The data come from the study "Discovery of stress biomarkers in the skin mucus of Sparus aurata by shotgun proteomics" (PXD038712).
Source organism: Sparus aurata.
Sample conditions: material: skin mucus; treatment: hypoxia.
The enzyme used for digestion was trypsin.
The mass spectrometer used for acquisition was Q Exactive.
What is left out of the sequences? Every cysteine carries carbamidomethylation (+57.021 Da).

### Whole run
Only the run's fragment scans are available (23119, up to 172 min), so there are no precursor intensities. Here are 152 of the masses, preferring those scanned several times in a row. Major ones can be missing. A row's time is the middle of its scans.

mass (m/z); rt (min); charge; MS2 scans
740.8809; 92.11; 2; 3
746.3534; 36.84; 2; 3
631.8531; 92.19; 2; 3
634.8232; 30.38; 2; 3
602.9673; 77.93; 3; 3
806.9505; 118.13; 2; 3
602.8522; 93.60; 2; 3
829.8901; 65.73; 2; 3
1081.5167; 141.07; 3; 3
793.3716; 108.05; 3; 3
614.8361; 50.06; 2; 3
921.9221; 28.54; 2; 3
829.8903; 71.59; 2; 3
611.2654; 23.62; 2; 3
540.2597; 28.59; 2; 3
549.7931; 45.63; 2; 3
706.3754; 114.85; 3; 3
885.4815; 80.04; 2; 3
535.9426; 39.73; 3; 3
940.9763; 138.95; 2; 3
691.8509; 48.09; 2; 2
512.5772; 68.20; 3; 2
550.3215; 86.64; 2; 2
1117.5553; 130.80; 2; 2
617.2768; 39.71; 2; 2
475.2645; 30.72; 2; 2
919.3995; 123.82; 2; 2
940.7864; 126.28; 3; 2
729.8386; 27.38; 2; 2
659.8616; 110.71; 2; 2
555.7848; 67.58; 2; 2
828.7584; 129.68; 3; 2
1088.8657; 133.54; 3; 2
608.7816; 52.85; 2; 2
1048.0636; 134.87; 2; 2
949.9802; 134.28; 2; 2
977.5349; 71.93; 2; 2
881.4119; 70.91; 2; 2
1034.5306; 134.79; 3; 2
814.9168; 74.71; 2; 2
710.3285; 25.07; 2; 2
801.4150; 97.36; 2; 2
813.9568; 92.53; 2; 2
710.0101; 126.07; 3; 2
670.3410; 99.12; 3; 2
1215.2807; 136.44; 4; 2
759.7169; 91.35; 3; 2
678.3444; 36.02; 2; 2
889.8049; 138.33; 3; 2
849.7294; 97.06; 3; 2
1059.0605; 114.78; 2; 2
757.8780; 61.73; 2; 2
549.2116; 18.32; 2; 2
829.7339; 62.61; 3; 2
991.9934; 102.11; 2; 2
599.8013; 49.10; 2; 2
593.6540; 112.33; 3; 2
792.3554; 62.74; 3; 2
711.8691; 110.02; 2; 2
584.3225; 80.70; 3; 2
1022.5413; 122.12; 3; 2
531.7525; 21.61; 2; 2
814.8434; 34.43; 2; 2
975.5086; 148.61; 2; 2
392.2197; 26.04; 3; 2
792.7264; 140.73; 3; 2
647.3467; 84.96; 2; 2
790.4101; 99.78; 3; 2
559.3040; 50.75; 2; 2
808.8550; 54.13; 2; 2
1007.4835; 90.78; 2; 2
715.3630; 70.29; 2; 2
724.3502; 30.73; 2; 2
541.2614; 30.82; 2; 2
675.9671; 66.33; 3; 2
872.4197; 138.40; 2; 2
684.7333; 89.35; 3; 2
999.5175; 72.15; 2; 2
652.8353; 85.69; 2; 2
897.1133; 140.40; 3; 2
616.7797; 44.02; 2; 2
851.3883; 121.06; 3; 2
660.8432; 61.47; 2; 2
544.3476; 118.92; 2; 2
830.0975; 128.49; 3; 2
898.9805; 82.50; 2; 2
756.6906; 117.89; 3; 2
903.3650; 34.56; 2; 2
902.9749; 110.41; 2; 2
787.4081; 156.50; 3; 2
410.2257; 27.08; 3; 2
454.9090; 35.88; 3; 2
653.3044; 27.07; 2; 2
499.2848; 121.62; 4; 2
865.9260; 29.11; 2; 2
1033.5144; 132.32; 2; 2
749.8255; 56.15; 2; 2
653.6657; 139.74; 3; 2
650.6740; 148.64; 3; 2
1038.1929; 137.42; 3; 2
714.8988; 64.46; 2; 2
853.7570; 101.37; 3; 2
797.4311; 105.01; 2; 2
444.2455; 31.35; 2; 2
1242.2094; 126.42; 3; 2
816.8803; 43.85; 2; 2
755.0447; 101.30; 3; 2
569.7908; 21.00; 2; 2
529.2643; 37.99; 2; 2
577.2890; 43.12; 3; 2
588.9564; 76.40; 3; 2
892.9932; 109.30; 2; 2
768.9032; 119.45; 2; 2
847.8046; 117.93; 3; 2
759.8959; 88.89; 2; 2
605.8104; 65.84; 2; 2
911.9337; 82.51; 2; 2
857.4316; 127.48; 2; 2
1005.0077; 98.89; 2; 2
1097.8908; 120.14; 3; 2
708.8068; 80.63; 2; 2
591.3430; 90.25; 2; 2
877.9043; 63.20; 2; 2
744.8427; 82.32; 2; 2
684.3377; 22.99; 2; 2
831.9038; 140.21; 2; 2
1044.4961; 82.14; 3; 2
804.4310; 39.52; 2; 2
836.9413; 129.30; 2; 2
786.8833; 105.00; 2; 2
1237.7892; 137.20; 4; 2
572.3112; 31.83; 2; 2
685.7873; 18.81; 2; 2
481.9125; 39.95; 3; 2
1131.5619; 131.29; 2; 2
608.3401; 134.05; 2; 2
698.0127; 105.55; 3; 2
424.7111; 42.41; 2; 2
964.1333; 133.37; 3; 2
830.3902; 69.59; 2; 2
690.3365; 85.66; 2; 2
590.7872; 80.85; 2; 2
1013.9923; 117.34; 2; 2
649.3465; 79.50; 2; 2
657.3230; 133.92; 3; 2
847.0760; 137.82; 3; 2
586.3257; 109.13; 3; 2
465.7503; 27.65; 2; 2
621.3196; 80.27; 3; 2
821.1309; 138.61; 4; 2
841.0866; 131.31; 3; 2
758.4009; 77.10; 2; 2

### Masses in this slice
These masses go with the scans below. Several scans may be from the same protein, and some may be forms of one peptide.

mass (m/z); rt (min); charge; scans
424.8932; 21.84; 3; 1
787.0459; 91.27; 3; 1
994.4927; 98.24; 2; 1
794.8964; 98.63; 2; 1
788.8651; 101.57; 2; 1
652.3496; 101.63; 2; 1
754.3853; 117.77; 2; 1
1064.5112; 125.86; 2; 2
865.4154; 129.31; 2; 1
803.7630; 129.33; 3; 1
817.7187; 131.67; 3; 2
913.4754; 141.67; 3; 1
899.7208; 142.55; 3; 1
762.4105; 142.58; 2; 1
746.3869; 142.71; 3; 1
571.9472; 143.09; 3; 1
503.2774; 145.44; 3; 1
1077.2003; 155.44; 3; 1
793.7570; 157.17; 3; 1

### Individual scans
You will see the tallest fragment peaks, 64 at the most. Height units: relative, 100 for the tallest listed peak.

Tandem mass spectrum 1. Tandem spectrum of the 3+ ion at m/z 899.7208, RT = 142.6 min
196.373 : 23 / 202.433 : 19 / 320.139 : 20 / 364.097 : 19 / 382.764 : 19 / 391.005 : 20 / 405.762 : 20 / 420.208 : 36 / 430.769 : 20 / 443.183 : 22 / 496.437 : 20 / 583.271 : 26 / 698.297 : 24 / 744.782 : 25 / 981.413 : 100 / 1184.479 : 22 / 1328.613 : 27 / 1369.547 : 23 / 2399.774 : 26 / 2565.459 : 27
Best hit: EPPAFGPMCDLLWSDPGEDYGSEK
Probability: 0.60
Other possibilities: none of these (prob. 0.40)
From: Serine/threonine-protein phosphatase (LOC115592682, A0A671XG56), if the peptide is right
Peak identities: 420.208 [y4], 583.271 [y5], 698.297 [y6], 981.413 [y9], 1369.547 [y12]

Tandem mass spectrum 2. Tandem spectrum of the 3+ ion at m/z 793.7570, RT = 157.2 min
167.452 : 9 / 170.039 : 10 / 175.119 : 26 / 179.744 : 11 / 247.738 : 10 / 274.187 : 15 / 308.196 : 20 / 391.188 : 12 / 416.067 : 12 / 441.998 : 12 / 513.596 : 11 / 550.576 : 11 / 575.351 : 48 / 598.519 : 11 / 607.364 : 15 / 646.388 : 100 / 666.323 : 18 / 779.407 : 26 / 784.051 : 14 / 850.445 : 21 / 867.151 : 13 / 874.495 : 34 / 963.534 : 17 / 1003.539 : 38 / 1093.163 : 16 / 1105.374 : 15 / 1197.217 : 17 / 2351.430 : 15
Best hit: GDPPLWLALENGLEDIASTLVR
Probability: 0.90
From: Ankyrin repeat and FYVE domain containing 1 (ANKFY1, A0A671U098)
Peak identities: 175.119 [y1], 274.187 [y2], 575.351 [y5], 646.388 [y6], 874.495 [y8], 1003.539 [y9], 666.323 [b6], 779.407 [b7], 850.445 [b8], 963.534 [b9], 308.196 [internal-PPL], 607.364 [internal-PPLWL]

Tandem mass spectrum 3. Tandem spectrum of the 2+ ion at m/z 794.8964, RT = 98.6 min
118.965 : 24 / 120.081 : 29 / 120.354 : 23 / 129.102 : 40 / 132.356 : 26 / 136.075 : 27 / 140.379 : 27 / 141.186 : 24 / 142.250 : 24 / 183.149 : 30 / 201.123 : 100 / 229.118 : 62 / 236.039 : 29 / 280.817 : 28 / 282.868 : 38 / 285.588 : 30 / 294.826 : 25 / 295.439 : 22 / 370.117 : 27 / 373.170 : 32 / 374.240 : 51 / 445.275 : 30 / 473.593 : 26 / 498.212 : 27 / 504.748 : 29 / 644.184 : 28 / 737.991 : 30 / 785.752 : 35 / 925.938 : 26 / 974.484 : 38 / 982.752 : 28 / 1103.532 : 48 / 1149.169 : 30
Best hit: VEGSLEDWDLAVQK
Probability: 0.90
From: Spliceosome associated factor 3, U4/U6 recycling protein (SART3, A0A671X2E6)
Peak identities: 374.240 [y3], 445.275 [y4], 974.484 [y8], 1103.532 [y9], 229.118 [b2], 373.170 [b4], 129.102 [y1-H2O], 201.123 [a2]

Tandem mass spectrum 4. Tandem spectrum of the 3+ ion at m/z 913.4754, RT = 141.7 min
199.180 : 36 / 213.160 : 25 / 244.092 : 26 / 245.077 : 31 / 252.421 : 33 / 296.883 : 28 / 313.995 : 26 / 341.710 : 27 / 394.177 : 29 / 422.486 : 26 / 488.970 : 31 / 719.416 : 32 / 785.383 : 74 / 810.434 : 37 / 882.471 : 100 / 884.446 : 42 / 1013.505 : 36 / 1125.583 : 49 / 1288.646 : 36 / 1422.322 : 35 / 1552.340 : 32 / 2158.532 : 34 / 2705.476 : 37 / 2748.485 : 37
Best hit: DLKPENLLIDNQGYIQVTDFGFAK
Probability: 0.60
Other possibilities: none of these (prob. 0.40)
From: cAMP-dependent protein kinase catalytic subunit alpha (prkacaa, A0A671YYW3), if the peptide is right
Peak identities: 785.383 [y7], 884.446 [y8], 1125.583 [y10], 1288.646 [y11], 810.434 [b7]

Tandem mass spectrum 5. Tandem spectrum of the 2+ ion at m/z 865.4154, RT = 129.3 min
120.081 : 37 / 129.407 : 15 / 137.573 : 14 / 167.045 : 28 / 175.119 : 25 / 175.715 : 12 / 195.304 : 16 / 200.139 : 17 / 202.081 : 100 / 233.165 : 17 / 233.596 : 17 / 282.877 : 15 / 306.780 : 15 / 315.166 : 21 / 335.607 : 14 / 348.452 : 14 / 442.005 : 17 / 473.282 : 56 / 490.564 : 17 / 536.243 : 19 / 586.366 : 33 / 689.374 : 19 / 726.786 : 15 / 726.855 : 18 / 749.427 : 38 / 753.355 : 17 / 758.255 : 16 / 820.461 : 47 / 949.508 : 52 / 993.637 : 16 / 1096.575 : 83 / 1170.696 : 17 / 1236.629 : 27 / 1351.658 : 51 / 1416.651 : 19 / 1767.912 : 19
Best hit: SNIDGM[Oxidation]FEAYIANLR
Probability: 0.99
From: Keratin 4 (LOC115583917, A0A671XAX9) (or a close relative)
Peak identities: 175.119 [y1], 473.282 [y4], 586.366 [y5], 749.427 [y6], 820.461 [y7], 949.508 [y8], 1096.575 [y9], 202.081 [b2], 315.166 [b3], 1236.629 [y11-CH4SO], 1351.658 [y12-CH4SO], 120.081 [F immonium]

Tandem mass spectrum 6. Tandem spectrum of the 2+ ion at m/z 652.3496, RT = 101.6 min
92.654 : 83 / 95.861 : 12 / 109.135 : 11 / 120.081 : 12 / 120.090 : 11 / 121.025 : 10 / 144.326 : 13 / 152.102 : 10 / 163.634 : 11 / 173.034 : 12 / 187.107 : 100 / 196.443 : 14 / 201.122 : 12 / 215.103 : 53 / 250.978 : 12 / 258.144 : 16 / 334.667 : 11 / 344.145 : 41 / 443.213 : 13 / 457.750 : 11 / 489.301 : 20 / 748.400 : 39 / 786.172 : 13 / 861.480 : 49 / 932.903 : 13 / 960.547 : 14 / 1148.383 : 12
Best hit: DVEVLMQTLQK
Probability: 0.99
From: Copper transport protein ATOX1 (atox1, Q53HX5)
Peak identities: 489.301 [y4], 748.400 [y6], 861.480 [y7], 960.547 [y8], 215.103 [b2], 344.145 [b3], 443.213 [b4], 258.144 [y2-NH3], 187.107 [a2]

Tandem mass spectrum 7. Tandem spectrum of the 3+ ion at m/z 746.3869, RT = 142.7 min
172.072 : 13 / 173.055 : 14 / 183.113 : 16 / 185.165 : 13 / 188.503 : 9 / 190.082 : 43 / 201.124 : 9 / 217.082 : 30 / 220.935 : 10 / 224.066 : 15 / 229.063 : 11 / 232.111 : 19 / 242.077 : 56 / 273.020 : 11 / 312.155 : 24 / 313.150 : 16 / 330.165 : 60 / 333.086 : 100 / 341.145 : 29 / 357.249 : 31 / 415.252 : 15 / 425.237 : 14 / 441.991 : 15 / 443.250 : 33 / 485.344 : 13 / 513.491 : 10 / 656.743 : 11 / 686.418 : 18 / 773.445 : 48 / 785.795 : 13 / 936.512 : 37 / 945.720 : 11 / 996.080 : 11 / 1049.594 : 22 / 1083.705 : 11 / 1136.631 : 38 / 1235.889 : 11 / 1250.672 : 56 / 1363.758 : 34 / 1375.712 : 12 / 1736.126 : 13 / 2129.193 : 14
Best hit: DGCVLSELINSLYSSNKPIK
Probability: 0.99
From: Transgelin (TAGLN, A0A671X4V3)
Peak identities: 357.249 [y3], 485.344 [y4], 686.418 [y6], 773.445 [y7], 936.512 [y8], 1049.594 [y9], 1136.631 [y10], 1250.672 [y11], 1363.758 [y12], 173.055 [b2], 333.086 [b3], 183.113 [internal-LS-H2O], 201.124 [internal-LS], 217.082 [internal-SE], 312.155 [internal-LSE-H2O], 330.165 [internal-LSE], 443.250 [internal-LSEL]

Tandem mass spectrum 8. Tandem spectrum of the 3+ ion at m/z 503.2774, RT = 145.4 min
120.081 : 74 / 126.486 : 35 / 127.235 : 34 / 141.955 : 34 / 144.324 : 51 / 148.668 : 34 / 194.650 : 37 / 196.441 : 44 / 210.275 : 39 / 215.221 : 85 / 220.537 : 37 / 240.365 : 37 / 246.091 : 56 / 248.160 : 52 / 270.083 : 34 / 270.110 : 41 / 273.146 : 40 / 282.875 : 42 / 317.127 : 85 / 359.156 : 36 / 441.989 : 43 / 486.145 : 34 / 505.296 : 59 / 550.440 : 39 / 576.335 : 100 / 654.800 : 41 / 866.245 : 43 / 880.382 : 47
Best hit: MNAIFEIIAASVTK
Probability: 0.90
From: Apolipoprotein A-I (apoa1, O42175)
Peak identities: 248.160 [y2], 505.296 [y5], 576.335 [y6], 246.091 [b2], 317.127 [b3], 120.081 [F immonium]

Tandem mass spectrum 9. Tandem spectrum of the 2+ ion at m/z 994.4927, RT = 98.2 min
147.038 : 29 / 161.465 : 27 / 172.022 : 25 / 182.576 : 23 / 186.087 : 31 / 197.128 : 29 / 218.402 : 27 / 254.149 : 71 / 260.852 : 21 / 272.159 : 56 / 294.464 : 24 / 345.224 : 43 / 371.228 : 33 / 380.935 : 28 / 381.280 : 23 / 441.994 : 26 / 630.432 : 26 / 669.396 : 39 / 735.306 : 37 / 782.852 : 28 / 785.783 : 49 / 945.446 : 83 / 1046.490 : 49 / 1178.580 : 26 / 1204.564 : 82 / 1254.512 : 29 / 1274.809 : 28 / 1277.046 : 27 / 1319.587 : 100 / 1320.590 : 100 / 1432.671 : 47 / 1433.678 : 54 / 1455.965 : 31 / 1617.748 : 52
Best hit: none found

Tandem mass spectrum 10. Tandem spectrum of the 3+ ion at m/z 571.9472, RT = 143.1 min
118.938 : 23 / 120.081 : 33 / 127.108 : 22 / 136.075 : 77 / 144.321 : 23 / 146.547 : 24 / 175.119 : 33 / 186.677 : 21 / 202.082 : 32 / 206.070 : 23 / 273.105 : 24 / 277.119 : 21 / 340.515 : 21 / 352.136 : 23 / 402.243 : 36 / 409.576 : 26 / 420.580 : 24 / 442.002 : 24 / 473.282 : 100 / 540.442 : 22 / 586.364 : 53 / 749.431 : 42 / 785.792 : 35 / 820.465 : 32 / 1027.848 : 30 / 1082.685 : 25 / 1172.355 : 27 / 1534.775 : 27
Compared with scan 5, this peptide measures about 16.00 Da lighter. The peaks in common include scan 5's b2, y1, y4, y5, y6 and y7.
Best hit: SNIDGMFEAYIANLR
Probability: 0.99
From: Keratin 4 (LOC115583917, A0A671XAX9) (or a close relative)
Peak identities: 175.119 [y1], 402.243 [y3], 473.282 [y4], 586.364 [y5], 749.431 [y6], 820.465 [y7], 202.082 [b2], 277.119 [internal-FE], 120.081 [F immonium], 136.075 [Y immonium]

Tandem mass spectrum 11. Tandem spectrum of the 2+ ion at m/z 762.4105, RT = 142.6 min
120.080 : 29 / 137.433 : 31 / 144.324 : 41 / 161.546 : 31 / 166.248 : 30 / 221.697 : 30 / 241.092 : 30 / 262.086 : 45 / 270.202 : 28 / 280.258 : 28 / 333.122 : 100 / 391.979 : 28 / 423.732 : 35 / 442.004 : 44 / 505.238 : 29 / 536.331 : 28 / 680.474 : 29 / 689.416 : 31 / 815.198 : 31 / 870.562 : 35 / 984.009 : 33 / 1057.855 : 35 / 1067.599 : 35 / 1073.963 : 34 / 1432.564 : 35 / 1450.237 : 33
Best hit: M[Oxidation]NAIFEIIAASVTK
Probability: 0.60
Other possibilities: none of these (prob. 0.40)
From: Apolipoprotein A-I (apoa1, O42175), if the peptide is right
Peak identities: 689.416 [y7], 262.086 [b2], 333.122 [b3], 120.080 [F immonium]

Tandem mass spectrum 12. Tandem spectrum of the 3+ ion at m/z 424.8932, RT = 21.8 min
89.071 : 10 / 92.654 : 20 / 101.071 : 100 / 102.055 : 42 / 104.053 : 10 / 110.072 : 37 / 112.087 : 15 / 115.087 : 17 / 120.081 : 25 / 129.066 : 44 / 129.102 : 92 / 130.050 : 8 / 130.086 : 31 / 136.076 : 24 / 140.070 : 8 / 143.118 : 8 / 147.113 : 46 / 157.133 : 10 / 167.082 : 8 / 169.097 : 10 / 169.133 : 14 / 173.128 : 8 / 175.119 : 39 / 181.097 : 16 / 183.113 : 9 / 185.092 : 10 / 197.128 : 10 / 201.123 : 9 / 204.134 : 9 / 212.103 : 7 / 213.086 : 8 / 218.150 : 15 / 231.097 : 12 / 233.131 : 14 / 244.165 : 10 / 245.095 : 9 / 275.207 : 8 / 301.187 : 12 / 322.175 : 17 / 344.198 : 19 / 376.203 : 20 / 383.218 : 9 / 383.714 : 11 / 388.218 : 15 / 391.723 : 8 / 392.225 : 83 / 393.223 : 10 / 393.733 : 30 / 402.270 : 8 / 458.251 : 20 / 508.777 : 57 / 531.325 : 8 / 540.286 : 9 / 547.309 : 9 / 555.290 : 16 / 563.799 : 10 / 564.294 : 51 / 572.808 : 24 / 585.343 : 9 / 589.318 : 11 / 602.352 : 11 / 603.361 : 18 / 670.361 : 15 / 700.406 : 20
Best hit: GAQTEVNELRR
Probability: 0.99
From: Keratin 18a, tandem duplicate 1 (LOC115585319, A0A671U6B7) (or a close relative)
Peak identities: 175.119 [y1], 344.198 [y5++], 393.733 [y6++], 458.251 [y7++], 508.777 [y8++], 572.808 [y9++], 129.066 [b2], 670.361 [y5-NH3], 563.799 [y9-H2O++], 564.294 [y9-NH3++], 101.071 [a2], 102.055 [E immonium], 112.087 [R-NH3 immonium]

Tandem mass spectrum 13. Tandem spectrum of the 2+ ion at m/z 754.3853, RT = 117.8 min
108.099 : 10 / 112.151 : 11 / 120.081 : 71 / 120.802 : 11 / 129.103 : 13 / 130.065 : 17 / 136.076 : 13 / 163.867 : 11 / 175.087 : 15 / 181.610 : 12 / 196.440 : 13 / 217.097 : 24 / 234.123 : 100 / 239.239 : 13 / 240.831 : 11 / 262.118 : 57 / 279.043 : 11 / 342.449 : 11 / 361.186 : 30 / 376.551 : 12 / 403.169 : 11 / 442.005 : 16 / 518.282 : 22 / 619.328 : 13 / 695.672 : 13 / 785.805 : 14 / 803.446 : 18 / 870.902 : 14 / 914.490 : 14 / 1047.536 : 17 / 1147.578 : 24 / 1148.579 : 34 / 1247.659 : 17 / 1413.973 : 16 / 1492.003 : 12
Best hit: NFVTDQLATLEEK
Probability: 0.90
From: Receptor expression-enhancing protein (zgc:101744, A0A671VCX6)
Peak identities: 518.282 [y4], 619.328 [y5], 803.446 [y7], 1147.578 [y10], 262.118 [b2], 361.186 [b3], 129.103 [y1-H2O], 234.123 [a2], 120.081 [F immonium], 1148.579 [y10 isotope]

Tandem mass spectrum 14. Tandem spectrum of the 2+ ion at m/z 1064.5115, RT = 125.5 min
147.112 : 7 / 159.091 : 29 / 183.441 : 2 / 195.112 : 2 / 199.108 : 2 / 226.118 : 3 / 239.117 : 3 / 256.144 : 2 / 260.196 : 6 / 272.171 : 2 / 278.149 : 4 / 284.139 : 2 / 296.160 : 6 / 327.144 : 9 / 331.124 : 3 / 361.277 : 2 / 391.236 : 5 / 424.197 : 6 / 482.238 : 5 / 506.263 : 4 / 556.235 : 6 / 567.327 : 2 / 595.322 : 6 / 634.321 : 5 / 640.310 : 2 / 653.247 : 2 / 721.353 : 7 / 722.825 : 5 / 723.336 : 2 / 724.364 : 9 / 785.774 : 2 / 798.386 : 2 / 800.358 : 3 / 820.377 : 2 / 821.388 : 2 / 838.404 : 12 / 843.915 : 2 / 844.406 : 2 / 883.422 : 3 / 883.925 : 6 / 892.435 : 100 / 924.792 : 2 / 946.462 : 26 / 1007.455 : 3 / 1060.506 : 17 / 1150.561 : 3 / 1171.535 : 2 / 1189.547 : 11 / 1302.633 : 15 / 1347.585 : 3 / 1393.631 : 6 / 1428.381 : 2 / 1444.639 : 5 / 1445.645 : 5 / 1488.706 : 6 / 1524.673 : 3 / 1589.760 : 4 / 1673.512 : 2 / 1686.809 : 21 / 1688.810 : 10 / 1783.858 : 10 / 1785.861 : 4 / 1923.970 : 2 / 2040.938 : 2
Best hit: unassigned

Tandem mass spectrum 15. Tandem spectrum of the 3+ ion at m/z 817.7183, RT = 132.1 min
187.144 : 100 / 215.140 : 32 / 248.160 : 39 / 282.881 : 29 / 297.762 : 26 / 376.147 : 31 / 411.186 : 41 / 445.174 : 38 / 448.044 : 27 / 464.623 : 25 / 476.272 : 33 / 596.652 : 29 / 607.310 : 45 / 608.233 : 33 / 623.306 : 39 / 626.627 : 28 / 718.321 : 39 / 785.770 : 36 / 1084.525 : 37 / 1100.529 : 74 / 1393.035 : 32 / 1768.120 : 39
Best hit: TLQGSVSPMTDSFYNTVM[Oxidation]EVTK
Probability: 0.45
Other possibilities: TLQGSVSPM[Oxidation]TDSFYNTVMEVTK (prob. 0.15); none of these (prob. 0.40)
The fragments leave the site open.
From: Apolipoprotein A-I (apoa1, O42175), if the peptide is right
Peak identities (best match): 248.160 [y2], 476.272 [y4], 623.306 [y5], 1100.529 [y9], 215.140 [b2], 187.144 [a2], 445.174 [internal-PMTD]

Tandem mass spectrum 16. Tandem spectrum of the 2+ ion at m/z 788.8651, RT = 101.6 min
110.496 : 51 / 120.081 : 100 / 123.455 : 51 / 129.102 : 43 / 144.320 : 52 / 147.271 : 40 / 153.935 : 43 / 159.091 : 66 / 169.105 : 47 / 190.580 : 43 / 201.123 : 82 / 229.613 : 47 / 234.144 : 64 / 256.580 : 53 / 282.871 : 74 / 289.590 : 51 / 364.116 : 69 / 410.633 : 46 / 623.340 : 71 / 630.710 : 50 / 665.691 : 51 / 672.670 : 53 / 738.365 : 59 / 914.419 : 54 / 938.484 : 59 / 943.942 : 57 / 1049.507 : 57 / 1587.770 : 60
Best hit: TDM[Oxidation]FQTVDLFESK
Probability: 0.90
From: Transgelin (TAGLN, A0A671X4V3)
Peak identities: 234.144 [y2], 623.340 [y5], 738.365 [y6], 938.484 [y8], 364.116 [b3], 129.102 [y1-H2O], 1049.507 [y9-NH3], 120.081 [F immonium]

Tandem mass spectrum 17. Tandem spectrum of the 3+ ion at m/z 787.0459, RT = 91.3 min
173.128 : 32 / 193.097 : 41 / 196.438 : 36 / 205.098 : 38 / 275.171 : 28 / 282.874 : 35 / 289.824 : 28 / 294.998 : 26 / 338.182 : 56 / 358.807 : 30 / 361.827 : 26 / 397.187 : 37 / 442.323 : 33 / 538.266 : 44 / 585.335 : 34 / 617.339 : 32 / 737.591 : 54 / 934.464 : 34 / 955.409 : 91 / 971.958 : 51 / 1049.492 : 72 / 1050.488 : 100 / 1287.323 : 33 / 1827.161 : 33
Best hit: none found

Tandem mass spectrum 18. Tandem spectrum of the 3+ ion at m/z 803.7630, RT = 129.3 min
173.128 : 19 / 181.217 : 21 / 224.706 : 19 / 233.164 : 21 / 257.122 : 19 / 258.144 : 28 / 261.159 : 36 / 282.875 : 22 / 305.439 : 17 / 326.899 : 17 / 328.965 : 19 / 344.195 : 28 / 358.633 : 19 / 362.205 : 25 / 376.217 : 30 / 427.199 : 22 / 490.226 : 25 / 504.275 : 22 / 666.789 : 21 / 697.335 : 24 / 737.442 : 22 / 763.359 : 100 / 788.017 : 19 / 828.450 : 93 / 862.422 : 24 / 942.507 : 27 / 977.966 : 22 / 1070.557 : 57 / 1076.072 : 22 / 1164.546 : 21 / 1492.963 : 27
Best hit: SGLANLTAELLQQGANPNLQTQK
Probability: 0.90
From: Ankyrin repeat and FYVE domain containing 1 (ANKFY1, A0A671U098)
Peak identities: 376.217 [y3], 504.275 [y4], 828.450 [y7], 942.507 [y8], 1070.557 [y10], 258.144 [b3], 257.122 [internal-QGA]

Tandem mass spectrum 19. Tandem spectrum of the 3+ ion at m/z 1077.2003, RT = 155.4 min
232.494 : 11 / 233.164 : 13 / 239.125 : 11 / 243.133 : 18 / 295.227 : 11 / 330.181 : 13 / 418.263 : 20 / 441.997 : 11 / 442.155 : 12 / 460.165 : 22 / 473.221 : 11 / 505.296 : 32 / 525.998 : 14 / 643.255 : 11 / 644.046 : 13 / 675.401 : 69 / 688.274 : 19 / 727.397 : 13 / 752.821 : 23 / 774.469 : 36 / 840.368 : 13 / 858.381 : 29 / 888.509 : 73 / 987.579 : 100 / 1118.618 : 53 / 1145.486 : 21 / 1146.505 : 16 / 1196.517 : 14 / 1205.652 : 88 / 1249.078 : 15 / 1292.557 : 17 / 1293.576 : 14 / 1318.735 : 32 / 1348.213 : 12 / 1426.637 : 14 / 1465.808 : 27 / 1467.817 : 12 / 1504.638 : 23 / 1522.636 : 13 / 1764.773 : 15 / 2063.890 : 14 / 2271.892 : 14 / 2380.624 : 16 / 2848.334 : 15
Best hit: SADGEVEGLTDAFTELEFLSMVNVGLSSLAK
Probability: 0.99
From: Acidic leucine-rich nuclear phosphoprotein 32 family member (ANP32E, A0A671UMS9)
Peak identities: 418.263 [y4], 505.296 [y5], 675.401 [y7], 774.469 [y8], 888.509 [y9], 987.579 [y10], 1118.618 [y11], 1205.652 [y12], 1318.735 [y13], 1465.808 [y14], 460.165 [b5], 688.274 [b7], 858.381 [b9], 1145.486 [b12], 1292.557 [b13], 1522.636 [b15], 1764.773 [b17], 442.155 [b5-H2O], 840.368 [b9-H2O], 1504.638 [b15-H2O], 243.133 [internal-EL], 473.221 [internal-TELE]

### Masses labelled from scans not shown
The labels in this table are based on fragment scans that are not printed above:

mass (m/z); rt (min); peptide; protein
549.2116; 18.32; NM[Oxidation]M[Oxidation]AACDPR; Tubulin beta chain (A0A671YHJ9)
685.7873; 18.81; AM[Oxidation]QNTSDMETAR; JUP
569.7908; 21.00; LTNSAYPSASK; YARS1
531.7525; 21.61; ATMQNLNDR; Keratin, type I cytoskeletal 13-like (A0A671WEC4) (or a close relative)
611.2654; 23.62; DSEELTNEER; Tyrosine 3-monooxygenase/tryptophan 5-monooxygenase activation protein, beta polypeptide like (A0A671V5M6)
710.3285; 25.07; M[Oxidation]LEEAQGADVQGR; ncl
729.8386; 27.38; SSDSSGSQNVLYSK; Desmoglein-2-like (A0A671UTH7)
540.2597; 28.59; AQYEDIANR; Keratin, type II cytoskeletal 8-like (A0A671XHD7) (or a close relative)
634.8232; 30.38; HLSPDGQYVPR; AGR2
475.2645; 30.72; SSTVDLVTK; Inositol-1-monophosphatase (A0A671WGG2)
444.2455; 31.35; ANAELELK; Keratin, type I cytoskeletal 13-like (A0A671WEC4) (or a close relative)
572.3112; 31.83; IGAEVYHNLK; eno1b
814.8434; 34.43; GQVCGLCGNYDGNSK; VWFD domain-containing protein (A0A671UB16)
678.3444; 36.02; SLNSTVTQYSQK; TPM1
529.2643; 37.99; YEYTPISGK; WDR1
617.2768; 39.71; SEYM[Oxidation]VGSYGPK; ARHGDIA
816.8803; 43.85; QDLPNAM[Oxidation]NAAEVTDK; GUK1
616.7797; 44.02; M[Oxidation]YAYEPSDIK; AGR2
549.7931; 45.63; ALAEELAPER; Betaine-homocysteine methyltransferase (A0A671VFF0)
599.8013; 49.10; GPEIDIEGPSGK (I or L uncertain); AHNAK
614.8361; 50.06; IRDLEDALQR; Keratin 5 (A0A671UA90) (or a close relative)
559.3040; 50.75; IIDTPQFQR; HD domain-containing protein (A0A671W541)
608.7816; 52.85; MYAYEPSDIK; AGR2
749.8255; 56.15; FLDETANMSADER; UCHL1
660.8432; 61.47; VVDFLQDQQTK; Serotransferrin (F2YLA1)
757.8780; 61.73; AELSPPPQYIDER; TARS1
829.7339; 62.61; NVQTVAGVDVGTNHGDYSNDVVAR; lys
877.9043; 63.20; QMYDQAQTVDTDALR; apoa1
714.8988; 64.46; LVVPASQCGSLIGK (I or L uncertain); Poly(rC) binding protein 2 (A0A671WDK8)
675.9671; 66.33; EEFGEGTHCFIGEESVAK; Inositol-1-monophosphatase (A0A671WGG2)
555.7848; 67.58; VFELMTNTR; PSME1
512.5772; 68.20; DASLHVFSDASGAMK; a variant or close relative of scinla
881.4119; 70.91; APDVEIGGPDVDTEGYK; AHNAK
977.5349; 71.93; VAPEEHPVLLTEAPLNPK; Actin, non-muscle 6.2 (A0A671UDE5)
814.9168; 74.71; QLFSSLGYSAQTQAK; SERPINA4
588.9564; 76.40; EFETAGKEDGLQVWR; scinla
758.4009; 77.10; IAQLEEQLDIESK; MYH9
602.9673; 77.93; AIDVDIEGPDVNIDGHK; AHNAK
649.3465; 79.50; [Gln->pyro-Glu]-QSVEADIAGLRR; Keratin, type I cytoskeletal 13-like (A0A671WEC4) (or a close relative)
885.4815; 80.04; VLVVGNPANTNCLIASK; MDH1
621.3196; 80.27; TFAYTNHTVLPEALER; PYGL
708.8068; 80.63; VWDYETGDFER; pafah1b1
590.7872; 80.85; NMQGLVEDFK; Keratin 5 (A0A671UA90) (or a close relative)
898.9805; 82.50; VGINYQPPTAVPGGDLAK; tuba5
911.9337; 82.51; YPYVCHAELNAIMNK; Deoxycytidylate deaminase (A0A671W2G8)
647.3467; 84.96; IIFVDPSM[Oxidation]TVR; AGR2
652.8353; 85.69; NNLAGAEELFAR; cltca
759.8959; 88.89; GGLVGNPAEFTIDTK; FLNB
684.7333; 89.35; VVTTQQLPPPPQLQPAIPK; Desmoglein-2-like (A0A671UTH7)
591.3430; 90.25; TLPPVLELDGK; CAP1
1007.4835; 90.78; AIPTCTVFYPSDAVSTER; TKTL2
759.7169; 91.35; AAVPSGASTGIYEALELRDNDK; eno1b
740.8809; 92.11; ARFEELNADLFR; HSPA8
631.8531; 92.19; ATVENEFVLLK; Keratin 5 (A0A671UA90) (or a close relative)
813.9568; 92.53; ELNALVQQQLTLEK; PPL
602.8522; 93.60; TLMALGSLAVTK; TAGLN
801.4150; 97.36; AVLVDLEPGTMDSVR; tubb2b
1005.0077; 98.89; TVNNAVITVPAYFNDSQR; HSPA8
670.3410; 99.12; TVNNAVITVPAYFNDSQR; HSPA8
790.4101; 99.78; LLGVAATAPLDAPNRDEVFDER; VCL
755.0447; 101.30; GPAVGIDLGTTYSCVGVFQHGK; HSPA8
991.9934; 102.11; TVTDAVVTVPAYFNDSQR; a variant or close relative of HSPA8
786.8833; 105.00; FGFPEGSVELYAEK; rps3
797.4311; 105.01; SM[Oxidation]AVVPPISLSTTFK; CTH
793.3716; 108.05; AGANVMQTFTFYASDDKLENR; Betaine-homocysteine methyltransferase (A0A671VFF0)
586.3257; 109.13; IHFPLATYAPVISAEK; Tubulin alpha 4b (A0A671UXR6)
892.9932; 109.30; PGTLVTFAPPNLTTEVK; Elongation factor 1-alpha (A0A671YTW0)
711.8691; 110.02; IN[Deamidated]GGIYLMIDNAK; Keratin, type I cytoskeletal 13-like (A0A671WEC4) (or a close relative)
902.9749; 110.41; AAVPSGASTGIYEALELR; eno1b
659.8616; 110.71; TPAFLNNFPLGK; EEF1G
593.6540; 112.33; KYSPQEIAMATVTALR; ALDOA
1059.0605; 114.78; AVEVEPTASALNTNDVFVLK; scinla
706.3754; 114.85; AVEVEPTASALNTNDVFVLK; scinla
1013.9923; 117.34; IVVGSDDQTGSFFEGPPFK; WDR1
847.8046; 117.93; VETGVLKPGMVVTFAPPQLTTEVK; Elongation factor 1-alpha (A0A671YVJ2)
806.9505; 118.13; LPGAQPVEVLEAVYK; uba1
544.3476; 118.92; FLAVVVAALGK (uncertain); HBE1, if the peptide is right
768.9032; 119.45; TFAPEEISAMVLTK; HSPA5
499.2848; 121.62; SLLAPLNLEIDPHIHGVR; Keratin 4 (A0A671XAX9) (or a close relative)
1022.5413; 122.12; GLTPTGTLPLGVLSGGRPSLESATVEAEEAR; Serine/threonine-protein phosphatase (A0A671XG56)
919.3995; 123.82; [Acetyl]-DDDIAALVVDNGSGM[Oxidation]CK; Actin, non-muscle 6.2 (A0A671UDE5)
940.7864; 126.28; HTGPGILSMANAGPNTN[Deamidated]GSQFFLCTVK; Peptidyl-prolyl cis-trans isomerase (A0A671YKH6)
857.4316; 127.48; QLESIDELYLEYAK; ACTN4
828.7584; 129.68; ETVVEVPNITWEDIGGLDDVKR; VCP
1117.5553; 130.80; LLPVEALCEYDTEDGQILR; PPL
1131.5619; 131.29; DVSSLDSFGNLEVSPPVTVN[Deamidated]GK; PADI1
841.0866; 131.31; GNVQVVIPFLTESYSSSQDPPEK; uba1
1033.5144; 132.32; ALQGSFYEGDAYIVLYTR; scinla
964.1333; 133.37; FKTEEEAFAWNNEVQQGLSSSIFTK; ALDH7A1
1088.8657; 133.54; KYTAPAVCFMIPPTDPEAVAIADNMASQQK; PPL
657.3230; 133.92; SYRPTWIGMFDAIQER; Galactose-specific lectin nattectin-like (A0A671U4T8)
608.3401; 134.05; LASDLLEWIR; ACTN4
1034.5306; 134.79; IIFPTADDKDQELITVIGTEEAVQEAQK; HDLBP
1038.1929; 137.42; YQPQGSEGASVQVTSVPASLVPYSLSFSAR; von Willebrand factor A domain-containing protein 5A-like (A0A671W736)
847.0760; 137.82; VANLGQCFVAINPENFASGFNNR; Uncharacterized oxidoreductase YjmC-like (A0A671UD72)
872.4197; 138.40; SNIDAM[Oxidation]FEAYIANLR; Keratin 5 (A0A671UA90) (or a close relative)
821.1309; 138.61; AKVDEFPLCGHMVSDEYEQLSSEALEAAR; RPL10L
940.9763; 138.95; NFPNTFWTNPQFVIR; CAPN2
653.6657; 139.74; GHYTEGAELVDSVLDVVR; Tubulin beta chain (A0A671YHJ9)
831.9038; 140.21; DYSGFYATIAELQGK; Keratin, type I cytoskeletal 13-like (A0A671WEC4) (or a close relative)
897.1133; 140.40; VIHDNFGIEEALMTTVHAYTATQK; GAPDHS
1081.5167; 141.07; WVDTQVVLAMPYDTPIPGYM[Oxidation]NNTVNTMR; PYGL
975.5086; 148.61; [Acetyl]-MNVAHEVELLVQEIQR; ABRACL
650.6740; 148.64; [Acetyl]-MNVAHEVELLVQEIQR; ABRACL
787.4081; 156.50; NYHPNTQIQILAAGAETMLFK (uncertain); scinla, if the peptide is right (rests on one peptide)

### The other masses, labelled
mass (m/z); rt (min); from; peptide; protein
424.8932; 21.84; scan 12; GAQTEVNELRR; Keratin 18a, tandem duplicate 1 (A0A671U6B7) (or a close relative)
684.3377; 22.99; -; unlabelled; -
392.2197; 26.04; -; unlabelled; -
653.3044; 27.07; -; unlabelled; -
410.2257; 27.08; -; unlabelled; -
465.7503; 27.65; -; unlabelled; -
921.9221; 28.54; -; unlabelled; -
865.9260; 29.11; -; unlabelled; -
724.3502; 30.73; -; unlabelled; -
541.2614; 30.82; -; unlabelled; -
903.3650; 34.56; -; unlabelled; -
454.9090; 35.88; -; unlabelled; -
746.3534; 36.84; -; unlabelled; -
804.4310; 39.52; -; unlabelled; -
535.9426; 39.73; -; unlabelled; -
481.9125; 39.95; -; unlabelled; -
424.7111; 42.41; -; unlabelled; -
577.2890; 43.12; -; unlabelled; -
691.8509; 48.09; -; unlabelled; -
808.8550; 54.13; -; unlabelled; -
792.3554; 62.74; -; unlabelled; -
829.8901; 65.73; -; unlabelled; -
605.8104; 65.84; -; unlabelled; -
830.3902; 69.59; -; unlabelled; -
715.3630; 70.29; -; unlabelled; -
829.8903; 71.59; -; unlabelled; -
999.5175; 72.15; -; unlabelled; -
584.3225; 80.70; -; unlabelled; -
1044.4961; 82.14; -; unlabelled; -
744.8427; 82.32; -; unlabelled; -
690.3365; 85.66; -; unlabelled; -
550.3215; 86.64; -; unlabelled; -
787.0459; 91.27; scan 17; unlabelled; -
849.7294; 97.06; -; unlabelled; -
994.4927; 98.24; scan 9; unlabelled; -
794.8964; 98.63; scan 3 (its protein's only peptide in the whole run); VEGSLEDWDLAVQK; SART3 (rests on one peptide)
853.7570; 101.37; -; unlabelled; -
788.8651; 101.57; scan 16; TDM[Oxidation]FQTVDLFESK; TAGLN
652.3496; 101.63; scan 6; DVEVLMQTLQK; atox1
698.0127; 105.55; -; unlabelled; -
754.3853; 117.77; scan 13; NFVTDQLATLEEK; Receptor expression-enhancing protein (A0A671VCX6)
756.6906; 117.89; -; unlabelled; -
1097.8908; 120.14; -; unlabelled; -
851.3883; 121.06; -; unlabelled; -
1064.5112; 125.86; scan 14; unlabelled; -
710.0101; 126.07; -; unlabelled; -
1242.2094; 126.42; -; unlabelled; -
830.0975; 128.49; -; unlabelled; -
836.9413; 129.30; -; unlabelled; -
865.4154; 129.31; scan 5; SNIDGM[Oxidation]FEAYIANLR; Keratin 4 (A0A671XAX9) (or a close relative)
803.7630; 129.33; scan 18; SGLANLTAELLQQGANPNLQTQK; ANKFY1
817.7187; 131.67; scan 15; TLQGSVSPMTDSFYNTVM[Oxidation]EVTK (only a guess); apoa1, if the peptide is right
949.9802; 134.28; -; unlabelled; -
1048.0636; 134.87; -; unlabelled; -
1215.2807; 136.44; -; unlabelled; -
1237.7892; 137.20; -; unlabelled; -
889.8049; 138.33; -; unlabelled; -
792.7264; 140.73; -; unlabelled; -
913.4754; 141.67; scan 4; DLKPENLLIDNQGYIQVTDFGFAK (uncertain); prkacaa, if the peptide is right
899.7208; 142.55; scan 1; EPPAFGPMCDLLWSDPGEDYGSEK (uncertain); Serine/threonine-protein phosphatase (A0A671XG56), if the peptide is right
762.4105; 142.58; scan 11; M[Oxidation]NAIFEIIAASVTK (uncertain); apoa1, if the peptide is right
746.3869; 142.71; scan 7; DGCVLSELINSLYSSNKPIK; TAGLN
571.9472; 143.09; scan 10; SNIDGMFEAYIANLR; Keratin 4 (A0A671XAX9) (or a close relative)
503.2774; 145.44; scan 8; MNAIFEIIAASVTK; apoa1
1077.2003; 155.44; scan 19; SADGEVEGLTDAFTELEFLSMVNVGLSSLAK; ANP32E
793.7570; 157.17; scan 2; GDPPLWLALENGLEDIASTLVR; ANKFY1

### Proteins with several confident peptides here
- Scans 2 and 18: 2 peptides of Ankyrin repeat and FYVE domain containing 1 (ANKFY1, A0A671U098). These scans cover residues 508-530 and 686-707 of its 1167 residues.
- Scans 7 and 16: 2 peptides of Transgelin (TAGLN, A0A671X4V3). These scans cover residues 68-87 and 117-129 of its 212 residues.